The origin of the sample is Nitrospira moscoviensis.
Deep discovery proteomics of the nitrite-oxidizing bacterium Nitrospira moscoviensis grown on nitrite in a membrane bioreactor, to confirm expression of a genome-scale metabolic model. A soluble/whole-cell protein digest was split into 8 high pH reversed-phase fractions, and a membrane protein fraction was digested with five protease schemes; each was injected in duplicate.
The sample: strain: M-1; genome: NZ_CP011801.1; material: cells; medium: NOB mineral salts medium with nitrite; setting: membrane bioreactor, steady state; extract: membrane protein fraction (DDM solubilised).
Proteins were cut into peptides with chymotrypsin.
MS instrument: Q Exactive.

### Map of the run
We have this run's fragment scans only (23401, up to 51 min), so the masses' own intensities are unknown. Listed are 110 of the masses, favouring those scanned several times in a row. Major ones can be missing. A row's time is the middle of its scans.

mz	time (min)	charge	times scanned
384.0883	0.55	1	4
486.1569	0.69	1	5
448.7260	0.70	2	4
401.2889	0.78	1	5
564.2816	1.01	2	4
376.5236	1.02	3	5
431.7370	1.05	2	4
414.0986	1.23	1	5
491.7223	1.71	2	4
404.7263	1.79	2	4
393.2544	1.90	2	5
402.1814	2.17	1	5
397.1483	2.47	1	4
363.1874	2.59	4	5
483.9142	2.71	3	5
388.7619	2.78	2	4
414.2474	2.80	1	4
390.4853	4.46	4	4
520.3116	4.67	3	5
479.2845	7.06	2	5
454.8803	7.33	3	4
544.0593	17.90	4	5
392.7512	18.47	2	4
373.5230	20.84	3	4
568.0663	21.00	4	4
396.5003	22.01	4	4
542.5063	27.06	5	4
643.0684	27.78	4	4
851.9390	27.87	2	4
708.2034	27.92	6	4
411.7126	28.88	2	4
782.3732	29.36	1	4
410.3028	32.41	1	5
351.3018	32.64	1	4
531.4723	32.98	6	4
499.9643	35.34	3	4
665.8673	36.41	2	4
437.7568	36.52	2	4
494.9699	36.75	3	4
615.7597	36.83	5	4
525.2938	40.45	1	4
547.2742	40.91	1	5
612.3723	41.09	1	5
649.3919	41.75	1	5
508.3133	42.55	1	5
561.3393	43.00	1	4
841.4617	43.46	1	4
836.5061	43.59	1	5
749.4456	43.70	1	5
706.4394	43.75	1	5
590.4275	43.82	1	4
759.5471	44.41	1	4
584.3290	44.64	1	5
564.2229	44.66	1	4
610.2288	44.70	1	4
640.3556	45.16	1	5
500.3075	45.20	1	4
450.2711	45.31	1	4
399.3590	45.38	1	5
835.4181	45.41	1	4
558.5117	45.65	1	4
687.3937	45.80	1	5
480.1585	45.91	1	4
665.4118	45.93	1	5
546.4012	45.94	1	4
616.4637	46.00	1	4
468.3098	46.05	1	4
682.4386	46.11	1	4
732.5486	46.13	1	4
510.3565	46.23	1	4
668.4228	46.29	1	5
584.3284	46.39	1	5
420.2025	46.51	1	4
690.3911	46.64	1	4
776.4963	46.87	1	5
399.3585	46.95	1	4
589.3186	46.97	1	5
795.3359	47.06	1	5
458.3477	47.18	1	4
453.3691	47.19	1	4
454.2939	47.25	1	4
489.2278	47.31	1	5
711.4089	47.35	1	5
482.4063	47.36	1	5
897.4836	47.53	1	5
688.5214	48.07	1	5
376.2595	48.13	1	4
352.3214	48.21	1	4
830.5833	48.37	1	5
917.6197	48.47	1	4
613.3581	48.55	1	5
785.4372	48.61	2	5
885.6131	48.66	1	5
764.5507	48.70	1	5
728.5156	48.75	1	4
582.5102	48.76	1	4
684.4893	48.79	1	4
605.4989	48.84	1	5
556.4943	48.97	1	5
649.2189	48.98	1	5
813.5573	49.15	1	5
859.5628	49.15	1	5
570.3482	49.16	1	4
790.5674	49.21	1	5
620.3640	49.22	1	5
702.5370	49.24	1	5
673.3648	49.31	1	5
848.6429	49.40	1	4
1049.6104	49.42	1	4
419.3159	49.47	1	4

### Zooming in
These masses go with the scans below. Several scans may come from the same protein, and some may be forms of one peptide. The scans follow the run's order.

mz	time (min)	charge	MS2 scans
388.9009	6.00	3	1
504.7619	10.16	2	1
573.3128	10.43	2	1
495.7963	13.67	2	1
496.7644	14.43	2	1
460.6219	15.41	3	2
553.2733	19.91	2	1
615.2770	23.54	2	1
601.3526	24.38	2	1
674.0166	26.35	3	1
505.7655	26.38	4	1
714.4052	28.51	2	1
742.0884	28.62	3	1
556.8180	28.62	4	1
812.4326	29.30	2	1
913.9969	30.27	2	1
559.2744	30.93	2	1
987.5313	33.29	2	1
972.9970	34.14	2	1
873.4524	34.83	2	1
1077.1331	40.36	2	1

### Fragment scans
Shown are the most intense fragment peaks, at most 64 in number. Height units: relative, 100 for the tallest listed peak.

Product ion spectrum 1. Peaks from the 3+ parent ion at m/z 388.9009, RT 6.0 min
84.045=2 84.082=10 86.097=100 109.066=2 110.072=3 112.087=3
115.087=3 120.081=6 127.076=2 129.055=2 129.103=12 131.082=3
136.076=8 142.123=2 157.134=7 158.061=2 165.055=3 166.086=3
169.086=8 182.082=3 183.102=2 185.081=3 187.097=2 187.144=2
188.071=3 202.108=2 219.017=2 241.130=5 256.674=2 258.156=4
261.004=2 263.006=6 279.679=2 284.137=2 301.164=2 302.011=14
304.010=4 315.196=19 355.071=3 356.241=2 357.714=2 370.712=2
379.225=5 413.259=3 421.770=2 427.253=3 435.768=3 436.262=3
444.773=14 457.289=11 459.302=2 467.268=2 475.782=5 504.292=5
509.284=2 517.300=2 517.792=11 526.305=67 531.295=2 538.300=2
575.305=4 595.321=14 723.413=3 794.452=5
Annotated peaks: 84.082 [immonium K-NH3] | 86.097 [immonium L/I] | 112.087 [immonium R-NH3] | 136.076 [immonium Y] | 182.082 [y1] | 187.144 [a2] | 258.156 [int TR] | 301.164 [int GSR] | 356.241 [int RAK] | 357.714 [b7^2] | 427.253 [b8-NH3^2] | 435.768 [b8^2] | 457.289 [int TRAK] | 467.268 [y8-NH3^2] | 475.782 [y8^2] | 517.300 [y9-H2O^2] | 517.792 [y9-NH3^2] | 526.305 [y9^2] | 538.300 [y4] | 595.321 [y5] | 723.413 [y6] | 794.452 [y7]
Interpretation: ITRAKGSRLY
Assignment confidence: almost certain
Lower-ranked matches: n/a
From: Glutamate-1-semialdehyde 2,1-aminomutase (hemL, A0A0K2GJ57)

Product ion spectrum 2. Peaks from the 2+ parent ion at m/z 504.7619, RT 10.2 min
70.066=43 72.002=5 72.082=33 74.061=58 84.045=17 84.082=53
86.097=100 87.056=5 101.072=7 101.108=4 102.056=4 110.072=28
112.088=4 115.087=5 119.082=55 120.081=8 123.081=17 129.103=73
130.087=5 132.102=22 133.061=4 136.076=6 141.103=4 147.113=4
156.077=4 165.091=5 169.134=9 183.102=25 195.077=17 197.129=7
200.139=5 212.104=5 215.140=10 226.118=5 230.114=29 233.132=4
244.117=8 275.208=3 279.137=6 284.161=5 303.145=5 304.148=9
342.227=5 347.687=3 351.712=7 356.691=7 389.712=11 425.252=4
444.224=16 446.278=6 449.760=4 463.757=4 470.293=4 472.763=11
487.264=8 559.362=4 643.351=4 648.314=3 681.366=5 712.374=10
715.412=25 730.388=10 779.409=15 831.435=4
Annotated peaks: 72.082 [immonium V] | 74.061 [a1] | 84.045 [immonium Q-NH3] | 86.097 [immonium L/I] | 101.072 [immonium Q] | 112.088 [immonium R-NH3] | 132.102 [y1] | 212.104 [b2-H2O] | 215.140 [y2-CH4SO] | 230.114 [b2] | 279.137 [y2] | 356.691 [b7-H2O^2] | 472.763 [p-CH4SO^2] | 487.264 [b4] | 643.351 [b6] | 712.374 [b7-H2O] | 715.412 [y7-CH4SO] | 730.388 [b7] | 779.409 [y7]
Interpretation: TQTRVGSM[Oxidation]L
Assignment confidence: almost certain
Lower-ranked matches: n/a
From: Glutamate-1-semialdehyde 2,1-aminomutase (hemL, A0A0K2GJ57)

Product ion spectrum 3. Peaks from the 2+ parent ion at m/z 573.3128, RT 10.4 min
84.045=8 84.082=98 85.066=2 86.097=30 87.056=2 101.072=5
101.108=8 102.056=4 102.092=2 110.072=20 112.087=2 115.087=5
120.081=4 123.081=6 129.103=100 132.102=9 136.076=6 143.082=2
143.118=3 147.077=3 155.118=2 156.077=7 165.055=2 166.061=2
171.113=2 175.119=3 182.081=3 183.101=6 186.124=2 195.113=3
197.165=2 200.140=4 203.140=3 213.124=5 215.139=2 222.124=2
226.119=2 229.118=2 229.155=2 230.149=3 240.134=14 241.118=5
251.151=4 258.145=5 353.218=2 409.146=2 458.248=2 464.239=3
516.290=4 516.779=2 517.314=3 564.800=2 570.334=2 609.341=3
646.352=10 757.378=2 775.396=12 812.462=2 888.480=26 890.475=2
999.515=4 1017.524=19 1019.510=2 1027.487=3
Annotated peaks: 84.045 [immonium E-H2O] | 84.082 [immonium K-NH3] | 86.097 [immonium L/I] | 101.108 [a1] | 102.056 [immonium E] | 112.087 [immonium R-NH3] | 132.102 [y1] | 203.140 [y2] | 230.149 [a2] | 240.134 [b2-H2O] | 241.118 [b2-NH3] | 258.145 [b2] | 353.218 [b3-H2O] | 517.314 [y5] | 564.800 [p-NH3^2] | 646.352 [y6] | 775.396 [y7] | 888.480 [y8] | 999.515 [y9-H2O] | 1017.524 [y9]
Interpretation: KELEERSAAL
Assignment confidence: almost certain
Lower-ranked matches: n/a
From: Glutamate-1-semialdehyde 2,1-aminomutase (hemL, A0A0K2GJ57)

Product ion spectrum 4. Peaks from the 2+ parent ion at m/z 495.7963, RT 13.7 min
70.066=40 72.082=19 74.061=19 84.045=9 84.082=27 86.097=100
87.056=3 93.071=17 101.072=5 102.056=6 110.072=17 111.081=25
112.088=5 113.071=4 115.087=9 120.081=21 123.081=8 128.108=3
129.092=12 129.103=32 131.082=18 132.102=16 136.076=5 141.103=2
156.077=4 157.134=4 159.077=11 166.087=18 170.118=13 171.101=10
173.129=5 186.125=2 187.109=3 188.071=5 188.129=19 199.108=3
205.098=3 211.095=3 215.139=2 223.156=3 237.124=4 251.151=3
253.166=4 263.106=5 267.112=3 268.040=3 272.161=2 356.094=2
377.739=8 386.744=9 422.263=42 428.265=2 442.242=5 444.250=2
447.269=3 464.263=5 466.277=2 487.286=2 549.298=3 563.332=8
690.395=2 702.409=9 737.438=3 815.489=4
Annotated peaks: 72.082 [immonium V] | 86.097 [immonium L/I] | 112.088 [immonium R-NH3] | 120.081 [immonium F] | 131.082 [a2] | 159.077 [b2] | 166.087 [y1] | 237.124 [y2] | 272.161 [b3] | 377.739 [b7^2] | 428.265 [b4] | 464.263 [y4] | 487.286 [p-NH3^2] | 563.332 [y5] | 702.409 [y6-NH3] | 737.438 [b7-NH3] | 815.489 [y7-NH3]
Interpretation: SAIRVARAF
Assignment confidence: highly likely
Lower-ranked matches: n/a
From: Glutamate-1-semialdehyde 2,1-aminomutase (hemL, A0A0K2GJ57)

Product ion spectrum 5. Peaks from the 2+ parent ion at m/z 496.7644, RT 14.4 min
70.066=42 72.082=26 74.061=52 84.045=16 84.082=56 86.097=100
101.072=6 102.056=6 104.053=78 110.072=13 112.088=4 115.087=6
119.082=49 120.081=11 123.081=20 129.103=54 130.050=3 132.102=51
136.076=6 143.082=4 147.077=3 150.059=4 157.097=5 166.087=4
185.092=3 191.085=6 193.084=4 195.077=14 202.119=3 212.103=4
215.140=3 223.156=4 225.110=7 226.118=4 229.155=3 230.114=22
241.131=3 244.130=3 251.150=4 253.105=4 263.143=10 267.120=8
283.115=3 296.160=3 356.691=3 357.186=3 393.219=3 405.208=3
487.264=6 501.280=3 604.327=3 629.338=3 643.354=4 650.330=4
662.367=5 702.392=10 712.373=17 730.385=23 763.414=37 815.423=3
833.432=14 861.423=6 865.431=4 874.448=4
Against scan 2, the neutral mass is about 16.00 Da lighter. Recurring here: scan 2's b2, b4, b6, b7 and y1. Shifted by that mass: that scan's y2 to 263.143, y7 to 763.414.
Annotated peaks: 72.082 [immonium V] | 74.061 [a1] | 84.045 [immonium Q-NH3] | 86.097 [immonium L/I] | 101.072 [immonium Q] | 104.053 [immonium M] | 112.088 [immonium R-NH3] | 129.103 [int VG-CO] | 132.102 [y1] | 157.097 [int VG] | 202.119 [a2] | 212.103 [b2-H2O] | 226.118 [int VGS-H2O] | 230.114 [b2] | 244.130 [int VGS] | 263.143 [y2] | 356.691 [b7-H2O^2] | 357.186 [b7-NH3^2] | 487.264 [b4] | 643.354 [b6] | 662.367 [y6] | 702.392 [a7] | 712.373 [b7-H2O] | 730.385 [b7] | 763.414 [y7] | 833.432 [a8] | 861.423 [b8] | 874.448 [y8-NH3]
Interpretation: TQTRVGSML
Assignment confidence: almost certain
Lower-ranked matches: n/a
From: Glutamate-1-semialdehyde 2,1-aminomutase (hemL, A0A0K2GJ57)

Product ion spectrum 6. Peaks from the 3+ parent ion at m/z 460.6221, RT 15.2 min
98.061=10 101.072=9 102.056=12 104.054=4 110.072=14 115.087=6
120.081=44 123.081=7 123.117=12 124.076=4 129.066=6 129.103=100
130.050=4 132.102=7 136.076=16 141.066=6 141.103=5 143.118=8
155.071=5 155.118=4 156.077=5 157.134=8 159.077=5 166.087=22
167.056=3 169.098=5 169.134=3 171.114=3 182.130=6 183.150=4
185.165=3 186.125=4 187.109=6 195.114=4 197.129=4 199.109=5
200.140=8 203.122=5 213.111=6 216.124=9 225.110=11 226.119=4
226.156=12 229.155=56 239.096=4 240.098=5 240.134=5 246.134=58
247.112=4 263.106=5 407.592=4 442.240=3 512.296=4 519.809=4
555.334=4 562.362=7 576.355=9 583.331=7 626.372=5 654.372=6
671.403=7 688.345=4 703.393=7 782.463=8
Annotated peaks: 132.102 [y1] | 229.155 [y2] | 512.296 [b6] | 519.809 [b12^2] | 555.334 [a7] | 576.355 [b13^2] | 583.331 [b7] | 626.372 [a8] | 654.372 [b8] | 782.463 [b9]
Interpretation: ARGIGGAAKKAGIPL
Assignment confidence: almost certain
Lower-ranked matches: n/a
From: Glutamate-1-semialdehyde 2,1-aminomutase (hemL, A0A0K2GJ57)

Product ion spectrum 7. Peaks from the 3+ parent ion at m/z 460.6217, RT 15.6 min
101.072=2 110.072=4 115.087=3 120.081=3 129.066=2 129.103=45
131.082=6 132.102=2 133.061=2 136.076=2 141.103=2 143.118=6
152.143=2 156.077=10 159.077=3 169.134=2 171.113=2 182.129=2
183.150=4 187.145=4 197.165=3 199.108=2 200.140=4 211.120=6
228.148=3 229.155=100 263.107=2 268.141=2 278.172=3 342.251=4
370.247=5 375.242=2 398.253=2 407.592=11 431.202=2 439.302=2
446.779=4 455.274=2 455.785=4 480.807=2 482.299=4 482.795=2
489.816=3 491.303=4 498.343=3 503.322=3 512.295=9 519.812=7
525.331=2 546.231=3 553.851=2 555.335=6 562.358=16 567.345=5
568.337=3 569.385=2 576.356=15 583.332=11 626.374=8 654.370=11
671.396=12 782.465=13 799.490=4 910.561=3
The same precursor as scan 6 and at about the same time. The peaks in common include that scan's b6, b7, b8, b9, b12^2, b13^2, y1 and y2.
Annotated peaks: 101.072 [int GA-CO] | 129.066 [int GA] | 132.102 [y1] | 143.118 [int GI-CO] | 171.113 [int GI] | 200.140 [int AK] | 211.120 [b2-NH3] | 228.148 [b2] | 229.155 [y2] | 268.141 [b3-NH3] | 370.247 [int KAGI] | 398.253 [b4] | 446.779 [b10-H2O^2] | 455.274 [b5] | 455.785 [b10^2] | 482.299 [b11-H2O^2] | 482.795 [b11-NH3^2] | 491.303 [b11^2] | 512.295 [b6] | 519.812 [b12^2] | 555.335 [a7] | 567.345 [b13-H2O^2] | 576.356 [b13^2] | 583.332 [b7] | 626.374 [a8] | 654.370 [b8] | 782.465 [b9] | 910.561 [b10]
Interpretation: ARGIGGAAKKAGIPL
Assignment confidence: almost certain
Lower-ranked matches: n/a
From: Glutamate-1-semialdehyde 2,1-aminomutase (hemL, A0A0K2GJ57)

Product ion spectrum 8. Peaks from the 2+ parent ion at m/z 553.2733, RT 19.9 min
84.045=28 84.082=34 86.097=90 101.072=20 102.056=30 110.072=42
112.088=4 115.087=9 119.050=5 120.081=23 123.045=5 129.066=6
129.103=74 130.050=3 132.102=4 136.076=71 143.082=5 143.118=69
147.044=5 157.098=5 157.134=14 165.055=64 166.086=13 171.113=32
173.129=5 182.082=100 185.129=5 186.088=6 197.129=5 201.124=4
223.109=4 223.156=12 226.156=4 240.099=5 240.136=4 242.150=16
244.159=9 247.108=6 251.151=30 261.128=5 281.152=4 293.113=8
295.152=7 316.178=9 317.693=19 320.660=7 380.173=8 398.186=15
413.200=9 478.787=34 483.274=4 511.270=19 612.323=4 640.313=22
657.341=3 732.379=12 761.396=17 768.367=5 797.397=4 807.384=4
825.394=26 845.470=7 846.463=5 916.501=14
Annotated peaks: 84.045 [immonium E-H2O] | 86.097 [immonium L/I] | 101.072 [immonium Q] | 102.056 [immonium E] | 110.072 [immonium H] | 129.103 [int GV-CO] | 136.076 [immonium Y] | 157.098 [int GV] | 182.082 [y1] | 186.088 [int QG] | 223.156 [a2] | 251.151 [b2] | 261.128 [int LM[Oxidation]] | 281.152 [y2] | 320.660 [b5^2] | 380.173 [b3-H2O] | 398.186 [b3] | 413.200 [b7^2] | 483.274 [a4] | 511.270 [b4] | 640.313 [b5] | 761.396 [b7-CH4SO] | 768.367 [b6] | 797.397 [a7] | 807.384 [b7-H2O] | 825.394 [b7]
Interpretation: HLM[Oxidation]LEQGVY
Assignment confidence: almost certain
Lower-ranked matches: n/a
From: Glutamate-1-semialdehyde 2,1-aminomutase (hemL, A0A0K2GJ57)

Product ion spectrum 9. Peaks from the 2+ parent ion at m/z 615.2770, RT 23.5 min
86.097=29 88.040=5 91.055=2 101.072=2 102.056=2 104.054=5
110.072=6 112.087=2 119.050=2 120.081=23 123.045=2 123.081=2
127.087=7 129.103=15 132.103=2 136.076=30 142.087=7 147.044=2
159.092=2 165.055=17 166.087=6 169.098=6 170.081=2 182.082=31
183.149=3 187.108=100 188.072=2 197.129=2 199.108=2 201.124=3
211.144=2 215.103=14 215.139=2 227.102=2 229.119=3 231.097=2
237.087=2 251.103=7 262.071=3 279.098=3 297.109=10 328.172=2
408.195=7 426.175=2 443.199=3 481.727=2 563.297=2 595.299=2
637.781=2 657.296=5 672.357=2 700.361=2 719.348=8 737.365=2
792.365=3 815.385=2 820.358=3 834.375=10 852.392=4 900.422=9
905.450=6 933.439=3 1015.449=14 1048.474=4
Annotated peaks: 86.097 [immonium L/I] | 88.040 [a1] | 112.087 [immonium R-NH3] | 136.076 [immonium Y] | 182.082 [y1] | 187.108 [a2] | 201.124 [int LD-CO] | 215.103 [b2] | 229.119 [int LD] | 279.098 [y2-H2O] | 297.109 [y2] | 328.172 [int GNR] | 443.199 [int DGNR] | 657.296 [b6] | 792.365 [a7] | 820.358 [b7] | 900.422 [y7] | 905.450 [a8] | 933.439 [b8] | 1015.449 [y8] | 1048.474 [b9]
Interpretation: DVDGNRYLDY
Assignment confidence: almost certain
Lower-ranked matches: n/a
From: Glutamate-1-semialdehyde 2,1-aminomutase (hemL, A0A0K2GJ57)

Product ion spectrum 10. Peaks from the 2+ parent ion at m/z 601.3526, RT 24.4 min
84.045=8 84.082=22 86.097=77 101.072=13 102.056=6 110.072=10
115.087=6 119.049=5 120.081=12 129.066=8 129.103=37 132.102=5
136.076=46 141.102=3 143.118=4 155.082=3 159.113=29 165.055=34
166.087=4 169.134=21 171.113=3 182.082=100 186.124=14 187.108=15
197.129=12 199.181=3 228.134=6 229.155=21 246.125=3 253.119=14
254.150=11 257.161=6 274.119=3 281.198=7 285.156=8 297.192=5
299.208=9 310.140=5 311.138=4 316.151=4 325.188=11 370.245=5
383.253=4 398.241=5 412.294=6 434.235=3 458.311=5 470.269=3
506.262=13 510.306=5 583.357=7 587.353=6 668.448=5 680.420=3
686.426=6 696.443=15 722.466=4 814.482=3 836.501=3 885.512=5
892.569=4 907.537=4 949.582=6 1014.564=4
Annotated peaks: 84.082 [immonium K-NH3] | 86.097 [immonium L/I] | 101.072 [int GA-CO] | 129.066 [int GA] | 136.076 [immonium Y] | 143.118 [int IG-CO] | 169.134 [int PV-CO] | 171.113 [int IG] | 182.082 [y1] | 186.124 [b2] | 197.129 [int PV] | 228.134 [int IGG] | 253.119 [y2] | 254.150 [int PVG] | 281.198 [b3-H2O] | 285.156 [int IGGG] | 299.208 [b3] | 310.140 [y3] | 325.188 [int GGLP] | 412.294 [b4] | 506.262 [y5] | 583.357 [b7] | 668.448 [a8] | 696.443 [b8] | 892.569 [b10] | 949.582 [b11]
Interpretation: GKIIGGGLPVGAY
Assignment confidence: almost certain
Lower-ranked matches: n/a
From: Glutamate-1-semialdehyde 2,1-aminomutase (hemL, A0A0K2GJ57)

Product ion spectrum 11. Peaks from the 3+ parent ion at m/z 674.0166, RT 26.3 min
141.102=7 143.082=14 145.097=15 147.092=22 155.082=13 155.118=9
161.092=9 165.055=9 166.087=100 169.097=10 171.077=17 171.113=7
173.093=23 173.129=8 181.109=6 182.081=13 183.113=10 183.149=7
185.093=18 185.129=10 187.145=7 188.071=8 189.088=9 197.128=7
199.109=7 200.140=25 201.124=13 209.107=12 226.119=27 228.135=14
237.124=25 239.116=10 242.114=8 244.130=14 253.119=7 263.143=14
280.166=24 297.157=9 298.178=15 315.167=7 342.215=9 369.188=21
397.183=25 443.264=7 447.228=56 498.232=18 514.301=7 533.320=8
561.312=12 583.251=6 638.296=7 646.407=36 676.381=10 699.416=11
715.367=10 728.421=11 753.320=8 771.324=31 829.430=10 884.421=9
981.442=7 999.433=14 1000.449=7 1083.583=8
Annotated peaks: 161.092 [a2] | 166.087 [y1] | 171.077 [b2-H2O] | 189.088 [b2] | 226.119 [int AAT-H2O] | 237.124 [y2] | 242.114 [b3-H2O] | 244.130 [int AAT] | 315.167 [int AAAT] | 342.215 [int KAAA] | 369.188 [a4] | 397.183 [b4] | 498.232 [b5] | 638.296 [b7-H2O] | 753.320 [b8-H2O] | 771.324 [b8] | 884.421 [b9] | 999.433 [b10]
Interpretation: STAHTSADIDKTIKAAATAF
Assignment confidence: highly likely
Lower-ranked matches: n/a
From: Glutamate-1-semialdehyde 2,1-aminomutase (hemL, A0A0K2GJ57)

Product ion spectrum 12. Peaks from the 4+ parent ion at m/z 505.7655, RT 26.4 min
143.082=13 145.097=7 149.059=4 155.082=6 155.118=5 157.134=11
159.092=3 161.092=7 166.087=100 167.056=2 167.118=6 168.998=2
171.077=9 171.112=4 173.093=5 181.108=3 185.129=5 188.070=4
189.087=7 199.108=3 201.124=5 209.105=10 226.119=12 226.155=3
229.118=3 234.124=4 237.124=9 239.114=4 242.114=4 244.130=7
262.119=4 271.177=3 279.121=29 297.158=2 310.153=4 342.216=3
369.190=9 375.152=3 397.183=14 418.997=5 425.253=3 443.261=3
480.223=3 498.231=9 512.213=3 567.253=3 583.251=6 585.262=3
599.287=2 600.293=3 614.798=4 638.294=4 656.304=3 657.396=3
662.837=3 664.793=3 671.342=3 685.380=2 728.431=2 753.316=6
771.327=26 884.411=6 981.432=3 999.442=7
The same neutral mass as scan 11, at another charge and at about the same time. Shared peaks include scan 11's b2, b4, b5, b8, b9, b10, y1 and y2.
Annotated peaks: 143.082 [int AA] | 145.097 [int TA-CO] | 155.082 [int TA-H2O] | 161.092 [a2] | 166.087 [y1] | 171.077 [b2-H2O] | 173.093 [int TA] | 181.108 [int AH-CO] | 189.087 [b2] | 201.124 [int DI-CO] | 209.105 [int AH] | 229.118 [int DI] | 237.124 [y2] | 239.114 [int HT] | 242.114 [b3-H2O] | 244.130 [int DK] | 271.177 [int KAA] | 310.153 [int TAH] | 342.216 [int KAAA] | 369.190 [a4] | 375.152 [int TSAD] | 397.183 [b4] | 480.223 [b5-H2O] | 498.231 [b5] | 567.253 [b6-H2O] | 585.262 [b6] | 614.798 [b12^2] | 638.294 [b7-H2O] | 656.304 [b7] | 671.342 [b13^2] | 753.316 [b8-H2O] | 771.327 [b8] | 884.411 [b9] | 981.432 [b10-H2O] | 999.442 [b10]
Interpretation: STAHTSADIDKTIKAAATAF
Assignment confidence: almost certain
Lower-ranked matches: n/a
From: Glutamate-1-semialdehyde 2,1-aminomutase (hemL, A0A0K2GJ57)

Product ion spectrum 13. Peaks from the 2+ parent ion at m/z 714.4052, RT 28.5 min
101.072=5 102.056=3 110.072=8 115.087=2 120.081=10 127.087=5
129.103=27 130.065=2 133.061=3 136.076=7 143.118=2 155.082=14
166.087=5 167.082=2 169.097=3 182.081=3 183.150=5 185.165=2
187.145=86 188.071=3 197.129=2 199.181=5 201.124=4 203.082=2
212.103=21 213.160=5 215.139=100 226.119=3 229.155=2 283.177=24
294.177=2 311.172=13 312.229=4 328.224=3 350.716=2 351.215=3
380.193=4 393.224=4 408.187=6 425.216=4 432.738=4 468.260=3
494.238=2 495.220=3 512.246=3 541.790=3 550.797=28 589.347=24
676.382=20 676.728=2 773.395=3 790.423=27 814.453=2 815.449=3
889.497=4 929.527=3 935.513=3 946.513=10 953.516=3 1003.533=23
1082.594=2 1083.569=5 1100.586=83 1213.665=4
Annotated peaks: 120.081 [immonium F] | 127.087 [int PG-CO] | 155.082 [int PG] | 166.087 [y1] | 187.145 [a2] | 197.129 [b2-H2O] | 212.103 [int PGG] | 215.139 [b2] | 311.172 [int PGGV] | 328.224 [b3] | 393.224 [y3] | 425.216 [int PGGVN] | 512.246 [int PGGVNS] | 541.790 [y11-H2O^2] | 550.797 [y11^2] | 589.347 [y5] | 676.382 [y6] | 773.395 [y7-NH3] | 790.423 [y7] | 889.497 [y8] | 946.513 [y9] | 1003.533 [y10] | 1083.569 [y11-NH3] | 1100.586 [y11] | 1213.665 [y12]
Interpretation: TLIPGGVNSPVRAF
Assignment confidence: almost certain
Lower-ranked matches: n/a
From: Glutamate-1-semialdehyde 2,1-aminomutase (hemL, A0A0K2GJ57)

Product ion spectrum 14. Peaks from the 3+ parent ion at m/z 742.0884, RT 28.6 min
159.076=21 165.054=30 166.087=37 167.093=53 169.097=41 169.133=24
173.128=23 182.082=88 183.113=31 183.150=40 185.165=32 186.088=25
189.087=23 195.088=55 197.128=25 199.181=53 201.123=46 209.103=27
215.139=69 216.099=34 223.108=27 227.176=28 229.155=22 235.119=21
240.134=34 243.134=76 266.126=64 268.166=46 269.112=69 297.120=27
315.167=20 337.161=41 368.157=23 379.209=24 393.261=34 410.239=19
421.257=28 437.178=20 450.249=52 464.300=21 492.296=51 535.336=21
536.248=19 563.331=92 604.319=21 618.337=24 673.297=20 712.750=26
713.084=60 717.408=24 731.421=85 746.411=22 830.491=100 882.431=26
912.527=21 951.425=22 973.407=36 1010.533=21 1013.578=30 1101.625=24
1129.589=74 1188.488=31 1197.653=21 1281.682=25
Annotated peaks: 182.082 [y1] | 199.181 [a2] | 227.176 [b2] | 240.134 [int AAP] | 266.126 [int GHA] | 268.166 [int PAV] | 269.112 [y2] | 337.161 [int GHAA] | 379.209 [int LGHA] | 393.261 [a4] | 421.257 [b4] | 464.300 [a5] | 492.296 [b5] | 535.336 [a6] | 563.331 [b6] | 731.421 [b8] | 830.491 [b9] | 882.431 [y9] | 1010.533 [y10] | 1013.578 [b22-NH3^2] | 1281.682 [y13]
Interpretation: ILGHAAPAVISAIKKAAGQGTSY
Assignment confidence: almost certain
Lower-ranked matches: n/a
From: Glutamate-1-semialdehyde 2,1-aminomutase (hemL, A0A0K2GJ57)

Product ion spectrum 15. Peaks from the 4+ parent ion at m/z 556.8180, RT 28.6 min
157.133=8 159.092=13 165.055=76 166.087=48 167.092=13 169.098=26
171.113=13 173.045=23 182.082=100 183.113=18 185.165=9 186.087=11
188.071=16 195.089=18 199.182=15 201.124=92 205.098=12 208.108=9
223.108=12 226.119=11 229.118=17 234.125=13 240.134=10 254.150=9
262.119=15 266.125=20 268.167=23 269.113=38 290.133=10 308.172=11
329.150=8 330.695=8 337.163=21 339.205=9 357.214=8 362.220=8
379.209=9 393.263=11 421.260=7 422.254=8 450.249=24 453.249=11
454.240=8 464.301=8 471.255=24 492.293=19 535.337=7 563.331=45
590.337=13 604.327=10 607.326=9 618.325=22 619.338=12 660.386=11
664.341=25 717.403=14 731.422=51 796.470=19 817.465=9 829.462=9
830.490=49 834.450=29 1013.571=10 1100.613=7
The same neutral mass as scan 14, in a different charge state and at about the same time. Shared peaks include scan 14's b4, b5, b6, b8, b9, y1 and y2.
Annotated peaks: 182.082 [y1] | 199.182 [a2] | 240.134 [int AAP] | 266.125 [int GHA] | 268.167 [int PAV] | 269.113 [y2] | 308.172 [int LGH] | 330.695 [b7^2] | 337.163 [int GHAA] | 339.205 [int APAV] | 379.209 [int LGHA] | 393.263 [a4] | 421.260 [b4] | 464.301 [a5] | 492.293 [b5] | 535.337 [a6] | 563.331 [b6] | 660.386 [b7] | 731.422 [b8] | 830.490 [b9] | 1013.571 [b22-NH3^2]
Interpretation: ILGHAAPAVISAIKKAAGQGTSY
Assignment confidence: highly likely
Lower-ranked matches: n/a
From: Glutamate-1-semialdehyde 2,1-aminomutase (hemL, A0A0K2GJ57)

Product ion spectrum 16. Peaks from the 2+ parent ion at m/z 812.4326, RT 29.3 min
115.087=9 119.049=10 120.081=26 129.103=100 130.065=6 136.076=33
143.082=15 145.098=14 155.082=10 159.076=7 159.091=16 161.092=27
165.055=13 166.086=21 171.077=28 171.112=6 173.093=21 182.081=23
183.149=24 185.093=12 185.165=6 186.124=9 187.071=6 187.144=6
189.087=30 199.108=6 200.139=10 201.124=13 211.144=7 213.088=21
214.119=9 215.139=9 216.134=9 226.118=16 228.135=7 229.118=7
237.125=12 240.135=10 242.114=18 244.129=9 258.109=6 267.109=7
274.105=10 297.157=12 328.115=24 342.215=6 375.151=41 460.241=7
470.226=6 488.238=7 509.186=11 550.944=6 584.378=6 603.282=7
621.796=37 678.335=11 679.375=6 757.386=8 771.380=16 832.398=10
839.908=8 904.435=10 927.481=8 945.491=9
Compared with scan 11, the neutral mass is about 396.18 Da lighter. Shared peaks include that scan's y1 and y2. Moved by the same mass: that scan's b8 to 375.151 (b4 here), b9 to 488.238 (b5 here).
Annotated peaks: 120.081 [immonium F] | 161.092 [a2] | 166.086 [y1] | 171.077 [b2-H2O] | 189.087 [b2] | 214.119 [int AAA] | 226.118 [int AAT-H2O] | 237.125 [y2] | 242.114 [b3-H2O] | 244.129 [int AAT] | 274.105 [int SAD] | 342.215 [int KAAA] | 375.151 [b4] | 460.241 [a5] | 470.226 [b5-H2O] | 488.238 [b5] | 679.375 [y7] | 832.398 [b8] | 927.481 [b9-H2O] | 945.491 [b9]
Interpretation: TSADIDKTIKAAATAF
Assignment confidence: highly likely
Lower-ranked matches: n/a
From: Glutamate-1-semialdehyde 2,1-aminomutase (hemL, A0A0K2GJ57)

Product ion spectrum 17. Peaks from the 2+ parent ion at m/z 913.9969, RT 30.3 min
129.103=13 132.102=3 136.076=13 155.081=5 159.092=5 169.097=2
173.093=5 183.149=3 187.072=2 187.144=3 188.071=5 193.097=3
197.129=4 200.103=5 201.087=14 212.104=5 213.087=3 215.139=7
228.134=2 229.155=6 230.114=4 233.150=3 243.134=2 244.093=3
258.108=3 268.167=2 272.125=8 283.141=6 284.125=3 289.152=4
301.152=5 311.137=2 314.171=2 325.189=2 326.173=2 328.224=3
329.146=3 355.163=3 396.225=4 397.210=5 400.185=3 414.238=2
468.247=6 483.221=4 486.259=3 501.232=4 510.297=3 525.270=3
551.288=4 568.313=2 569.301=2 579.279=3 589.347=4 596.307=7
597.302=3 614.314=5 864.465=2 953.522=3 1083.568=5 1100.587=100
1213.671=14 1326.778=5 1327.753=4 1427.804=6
Relative to scan 13, this peptide measures about 399.18 Da heavier. The peaks in common include scan 13's y5, y11 and y12. Shifted by that mass: scan 13's b2 to 614.314 (b6 here).
Annotated peaks: 155.081 [int PG] | 173.093 [a2] | 187.144 [int TL-CO] | 197.129 [int PV] | 200.103 [int AQ] | 201.087 [b2] | 212.104 [int PGG] | 215.139 [int TL] | 230.114 [int QT] | 268.167 [int IPG] | 272.125 [b3] | 283.141 [int AQT-H2O] | 301.152 [int AQT] | 311.137 [int EAQ-H2O] | 325.189 [int IPGG] | 328.224 [int TLI] | 329.146 [int EAQ] | 400.185 [b4] | 414.238 [int AQTL] | 483.221 [b5-H2O] | 501.232 [b5] | 589.347 [y5] | 596.307 [b6-H2O] | 614.314 [b6] | 1083.568 [y11-NH3] | 1100.587 [y11] | 1213.671 [y12] | 1427.804 [y14]
Interpretation: AEAQTLIPGGVNSPVRAF
Assignment confidence: highly likely
Lower-ranked matches: n/a
From: Glutamate-1-semialdehyde 2,1-aminomutase (hemL, A0A0K2GJ57)

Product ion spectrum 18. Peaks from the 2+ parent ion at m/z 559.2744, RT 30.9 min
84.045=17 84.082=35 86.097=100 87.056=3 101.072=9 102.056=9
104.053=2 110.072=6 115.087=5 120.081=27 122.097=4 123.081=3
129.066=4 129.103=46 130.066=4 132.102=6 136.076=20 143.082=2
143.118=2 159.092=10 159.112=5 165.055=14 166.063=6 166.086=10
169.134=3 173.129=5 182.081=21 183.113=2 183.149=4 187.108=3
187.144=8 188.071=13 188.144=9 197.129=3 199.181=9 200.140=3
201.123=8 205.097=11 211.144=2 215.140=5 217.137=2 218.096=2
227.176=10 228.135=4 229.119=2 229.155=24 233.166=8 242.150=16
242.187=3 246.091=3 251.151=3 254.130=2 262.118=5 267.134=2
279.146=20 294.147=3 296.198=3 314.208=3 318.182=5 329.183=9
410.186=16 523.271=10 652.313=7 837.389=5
Against scan 8, the neutral mass is about 12.00 Da heavier. The peaks in common include that scan's y1. Moved by the same mass: scan 8's b3 to 410.186, b4 to 523.271, b5 to 652.313, b7 to 837.389.
Annotated peaks: 84.045 [immonium E-H2O] | 86.097 [immonium L/I] | 101.072 [immonium Q] | 102.056 [immonium E] | 104.053 [immonium M] | 110.072 [immonium H] | 136.076 [immonium Y] | 166.063 [b1] | 182.081 [y1] | 251.151 [a2] | 279.146 [b2] | 410.186 [b3] | 523.271 [b4] | 652.313 [b5] | 837.389 [b7]
Interpretation: [Formyl]-HLMLEQGVY
Assignment confidence: highly likely
Lower-ranked matches: n/a
From: Glutamate-1-semialdehyde 2,1-aminomutase (hemL, A0A0K2GJ57)

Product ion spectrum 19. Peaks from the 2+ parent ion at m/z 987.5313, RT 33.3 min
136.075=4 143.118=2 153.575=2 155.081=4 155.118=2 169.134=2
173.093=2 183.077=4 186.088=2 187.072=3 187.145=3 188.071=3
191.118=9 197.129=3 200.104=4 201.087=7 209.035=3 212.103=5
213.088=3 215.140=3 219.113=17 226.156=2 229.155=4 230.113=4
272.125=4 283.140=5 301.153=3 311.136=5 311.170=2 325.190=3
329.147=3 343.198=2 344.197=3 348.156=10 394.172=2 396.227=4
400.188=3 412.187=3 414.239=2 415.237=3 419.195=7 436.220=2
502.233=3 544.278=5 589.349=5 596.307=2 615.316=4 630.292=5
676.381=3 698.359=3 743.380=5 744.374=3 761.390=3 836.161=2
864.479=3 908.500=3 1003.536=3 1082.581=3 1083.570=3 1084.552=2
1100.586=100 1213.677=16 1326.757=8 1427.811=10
Relative to scan 17, the neutral mass is about 147.07 Da heavier. The peaks in common include that scan's y5, y11, y12 and y14. Moved by the same mass: that scan's b2 to 348.156 (b3 here), b3 to 419.195 (b4 here), b6 to 761.390 (b7 here).
Annotated peaks: 155.081 [int PG] | 169.134 [int PV-CO] | 173.093 [int AE-CO] | 183.077 [int AE-H2O] | 187.145 [int TL-CO] | 191.118 [a2] | 197.129 [int PV] | 200.104 [int AQ] | 201.087 [int AE] | 212.103 [int PGG] | 215.140 [int TL] | 219.113 [b2] | 230.113 [int QT] | 272.125 [int AEA] | 283.140 [int AQT-H2O] | 301.153 [int AQT] | 311.136 [int EAQ-H2O] | 325.190 [int IPGG] | 329.147 [int EAQ] | 343.198 [int QTL] | 348.156 [b3] | 400.188 [int AEAQ] | 414.239 [int AQTL] | 419.195 [b4] | 589.349 [y5] | 630.292 [b6-H2O] | 676.381 [y6] | 743.380 [b7-H2O] | 761.390 [b7] | 1003.536 [y10] | 1082.581 [y11-H2O] | 1083.570 [y11-NH3] | 1100.586 [y11] | 1213.677 [y12] | 1326.757 [y13] | 1427.811 [y14]
Interpretation: FAEAQTLIPGGVNSPVRAF
Assignment confidence: almost certain
Lower-ranked matches: n/a
From: Glutamate-1-semialdehyde 2,1-aminomutase (hemL, A0A0K2GJ57)

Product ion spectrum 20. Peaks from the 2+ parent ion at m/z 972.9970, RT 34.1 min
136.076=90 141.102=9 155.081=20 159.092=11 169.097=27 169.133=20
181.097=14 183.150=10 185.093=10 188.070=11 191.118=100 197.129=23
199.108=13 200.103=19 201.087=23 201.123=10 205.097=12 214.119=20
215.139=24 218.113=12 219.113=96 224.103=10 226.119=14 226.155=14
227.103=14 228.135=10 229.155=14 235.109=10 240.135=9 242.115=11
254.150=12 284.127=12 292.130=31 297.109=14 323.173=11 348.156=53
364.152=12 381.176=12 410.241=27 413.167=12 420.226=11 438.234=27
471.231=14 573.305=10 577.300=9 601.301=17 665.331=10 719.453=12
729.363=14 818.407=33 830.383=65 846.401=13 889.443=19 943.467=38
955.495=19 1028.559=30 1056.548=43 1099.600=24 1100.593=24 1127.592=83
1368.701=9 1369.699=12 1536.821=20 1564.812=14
Annotated peaks: 136.076 [immonium Y] | 200.103 [y2-H2O] | 201.087 [y2-NH3] | 218.113 [y2] | 224.103 [int PSG-H2O] | 242.115 [int PSG] | 254.150 [int GPV] | 364.152 [y3-NH3] | 381.176 [y3] | 438.234 [int PSGPV] | 471.231 [b5] | 577.300 [y5] | 601.301 [int PSGPVY] | 818.407 [y8] | 830.383 [b8] | 889.443 [y9] | 943.467 [b9] | 1028.559 [a10] | 1056.548 [b10] | 1099.600 [a11] | 1127.592 [b11] | 1368.701 [b14] | 1369.699 [b14 M+1] | 1536.821 [a16] | 1564.812 [b16]
Interpretation: GGRAEIMDLIAPSGPVYQA
Assignment confidence: highly likely
Lower-ranked matches: n/a
From: Glutamate-1-semialdehyde 2,1-aminomutase (hemL, A0A0K2GJ57)

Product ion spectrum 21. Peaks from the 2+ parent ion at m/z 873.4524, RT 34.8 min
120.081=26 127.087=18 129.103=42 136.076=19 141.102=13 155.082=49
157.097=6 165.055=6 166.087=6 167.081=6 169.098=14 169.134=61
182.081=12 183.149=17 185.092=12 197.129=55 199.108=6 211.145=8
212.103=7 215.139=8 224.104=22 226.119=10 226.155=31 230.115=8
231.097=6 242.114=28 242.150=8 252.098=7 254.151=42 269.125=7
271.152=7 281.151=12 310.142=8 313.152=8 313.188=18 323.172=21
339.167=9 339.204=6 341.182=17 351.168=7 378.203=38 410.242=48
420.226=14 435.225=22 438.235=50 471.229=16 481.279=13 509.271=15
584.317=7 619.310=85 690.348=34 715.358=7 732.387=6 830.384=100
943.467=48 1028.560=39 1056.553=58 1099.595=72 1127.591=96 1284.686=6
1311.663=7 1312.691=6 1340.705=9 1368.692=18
Relative to scan 20, the neutral mass is about 199.09 Da lighter. The peaks in common include scan 20's b5, b8, b9, b10, b11 and b14. Shifted by that mass: scan 20's y3 to 182.081 (y1 here), y5 to 378.203 (y3 here), y8 to 619.310 (y6 here), y9 to 690.348 (y7 here).
Annotated peaks: 136.076 [immonium Y] | 182.081 [y1] | 224.104 [int PSG-H2O] | 242.114 [int PSG] | 254.151 [int GPV] | 271.152 [b3] | 281.151 [y2] | 313.152 [int APSG] | 339.167 [int PSGP] | 341.182 [int SGPV] | 378.203 [y3] | 435.225 [y4] | 438.235 [int PSGPV] | 471.229 [b5] | 584.317 [b6] | 619.310 [y6] | 690.348 [y7] | 715.358 [b7] | 830.384 [b8] | 943.467 [b9] | 1028.560 [a10] | 1056.553 [b10] | 1099.595 [a11] | 1127.591 [b11] | 1340.705 [a14] | 1368.692 [b14]
Interpretation: GGRAEIMDLIAPSGPVY
Assignment confidence: almost certain
Lower-ranked matches: n/a
From: Glutamate-1-semialdehyde 2,1-aminomutase (hemL, A0A0K2GJ57)

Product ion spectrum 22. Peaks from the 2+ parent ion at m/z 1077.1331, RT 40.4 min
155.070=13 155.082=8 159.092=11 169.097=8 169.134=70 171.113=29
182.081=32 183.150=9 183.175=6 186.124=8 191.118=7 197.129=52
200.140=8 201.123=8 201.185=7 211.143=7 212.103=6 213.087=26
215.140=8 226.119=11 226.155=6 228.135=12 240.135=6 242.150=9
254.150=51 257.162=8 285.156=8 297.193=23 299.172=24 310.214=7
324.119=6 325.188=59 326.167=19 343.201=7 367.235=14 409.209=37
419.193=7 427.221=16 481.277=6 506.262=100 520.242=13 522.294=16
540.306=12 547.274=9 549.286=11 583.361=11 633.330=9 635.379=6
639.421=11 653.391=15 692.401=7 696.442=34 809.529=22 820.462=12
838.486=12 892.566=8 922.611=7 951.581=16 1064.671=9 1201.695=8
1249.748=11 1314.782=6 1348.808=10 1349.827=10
Annotated peaks: 171.113 [b2] | 182.081 [y1] | 228.135 [int IGG] | 254.150 [int PVG] | 285.156 [int IGGG] | 299.172 [b3] | 310.214 [int LPV] | 325.188 [int GGLP] | 367.235 [int GLPV] | 409.209 [y4] | 427.221 [int PDLT] | 506.262 [y5] | 540.306 [int PDLTI] | 653.391 [int PDLTIL] | 820.462 [b8-H2O] | 1201.695 [y13] | 1249.748 [b12] | 1314.782 [y14]
Interpretation: GIQPDLTILGKIIGGGLPVGAY picked at isotope +1
Assignment confidence: more likely than not
Lower-ranked matches: n/a
From: Glutamate-1-semialdehyde 2,1-aminomutase (hemL, A0A0K2GJ57), if the peptide is right

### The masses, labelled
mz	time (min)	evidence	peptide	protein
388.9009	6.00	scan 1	ITRAKGSRLY	hemL
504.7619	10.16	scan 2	TQTRVGSM[Oxidation]L	hemL
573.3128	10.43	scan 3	KELEERSAAL	hemL
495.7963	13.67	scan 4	SAIRVARAF	hemL
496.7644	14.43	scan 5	TQTRVGSML	hemL
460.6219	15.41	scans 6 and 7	ARGIGGAAKKAGIPL	hemL
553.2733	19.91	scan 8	HLM[Oxidation]LEQGVY	hemL
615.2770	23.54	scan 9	DVDGNRYLDY	hemL
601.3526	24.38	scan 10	GKIIGGGLPVGAY	hemL
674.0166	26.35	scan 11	STAHTSADIDKTIKAAATAF	hemL
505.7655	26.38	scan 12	STAHTSADIDKTIKAAATAF	hemL
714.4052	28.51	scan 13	TLIPGGVNSPVRAF	hemL
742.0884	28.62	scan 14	ILGHAAPAVISAIKKAAGQGTSY	hemL
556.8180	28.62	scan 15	ILGHAAPAVISAIKKAAGQGTSY	hemL
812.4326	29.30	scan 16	TSADIDKTIKAAATAF	hemL
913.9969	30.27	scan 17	AEAQTLIPGGVNSPVRAF	hemL
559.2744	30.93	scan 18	[Formyl]-HLMLEQGVY	hemL
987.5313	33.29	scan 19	FAEAQTLIPGGVNSPVRAF	hemL
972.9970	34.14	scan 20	GGRAEIMDLIAPSGPVYQA	hemL
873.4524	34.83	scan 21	GGRAEIMDLIAPSGPVY	hemL
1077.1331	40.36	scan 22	GIQPDLTILGKIIGGGLPVGAY picked at isotope +1 (uncertain)	hemL, if the peptide is right

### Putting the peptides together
- Scans 1, 2, 3, 4, 5, 6, 7, 8, 9, 10, 11, 12, 13, 14, 15, 16, 17, 18, 19, 20 and 21: 16 peptides of Glutamate-1-semialdehyde 2,1-aminomutase (hemL, A0A0K2GJ57). These scans cover residues 10-28, 38-57, 65-87, 123-131, 266-297, 324-357, 385-393 and 405-424 of its 427 residues. Scan 22 may belong here too.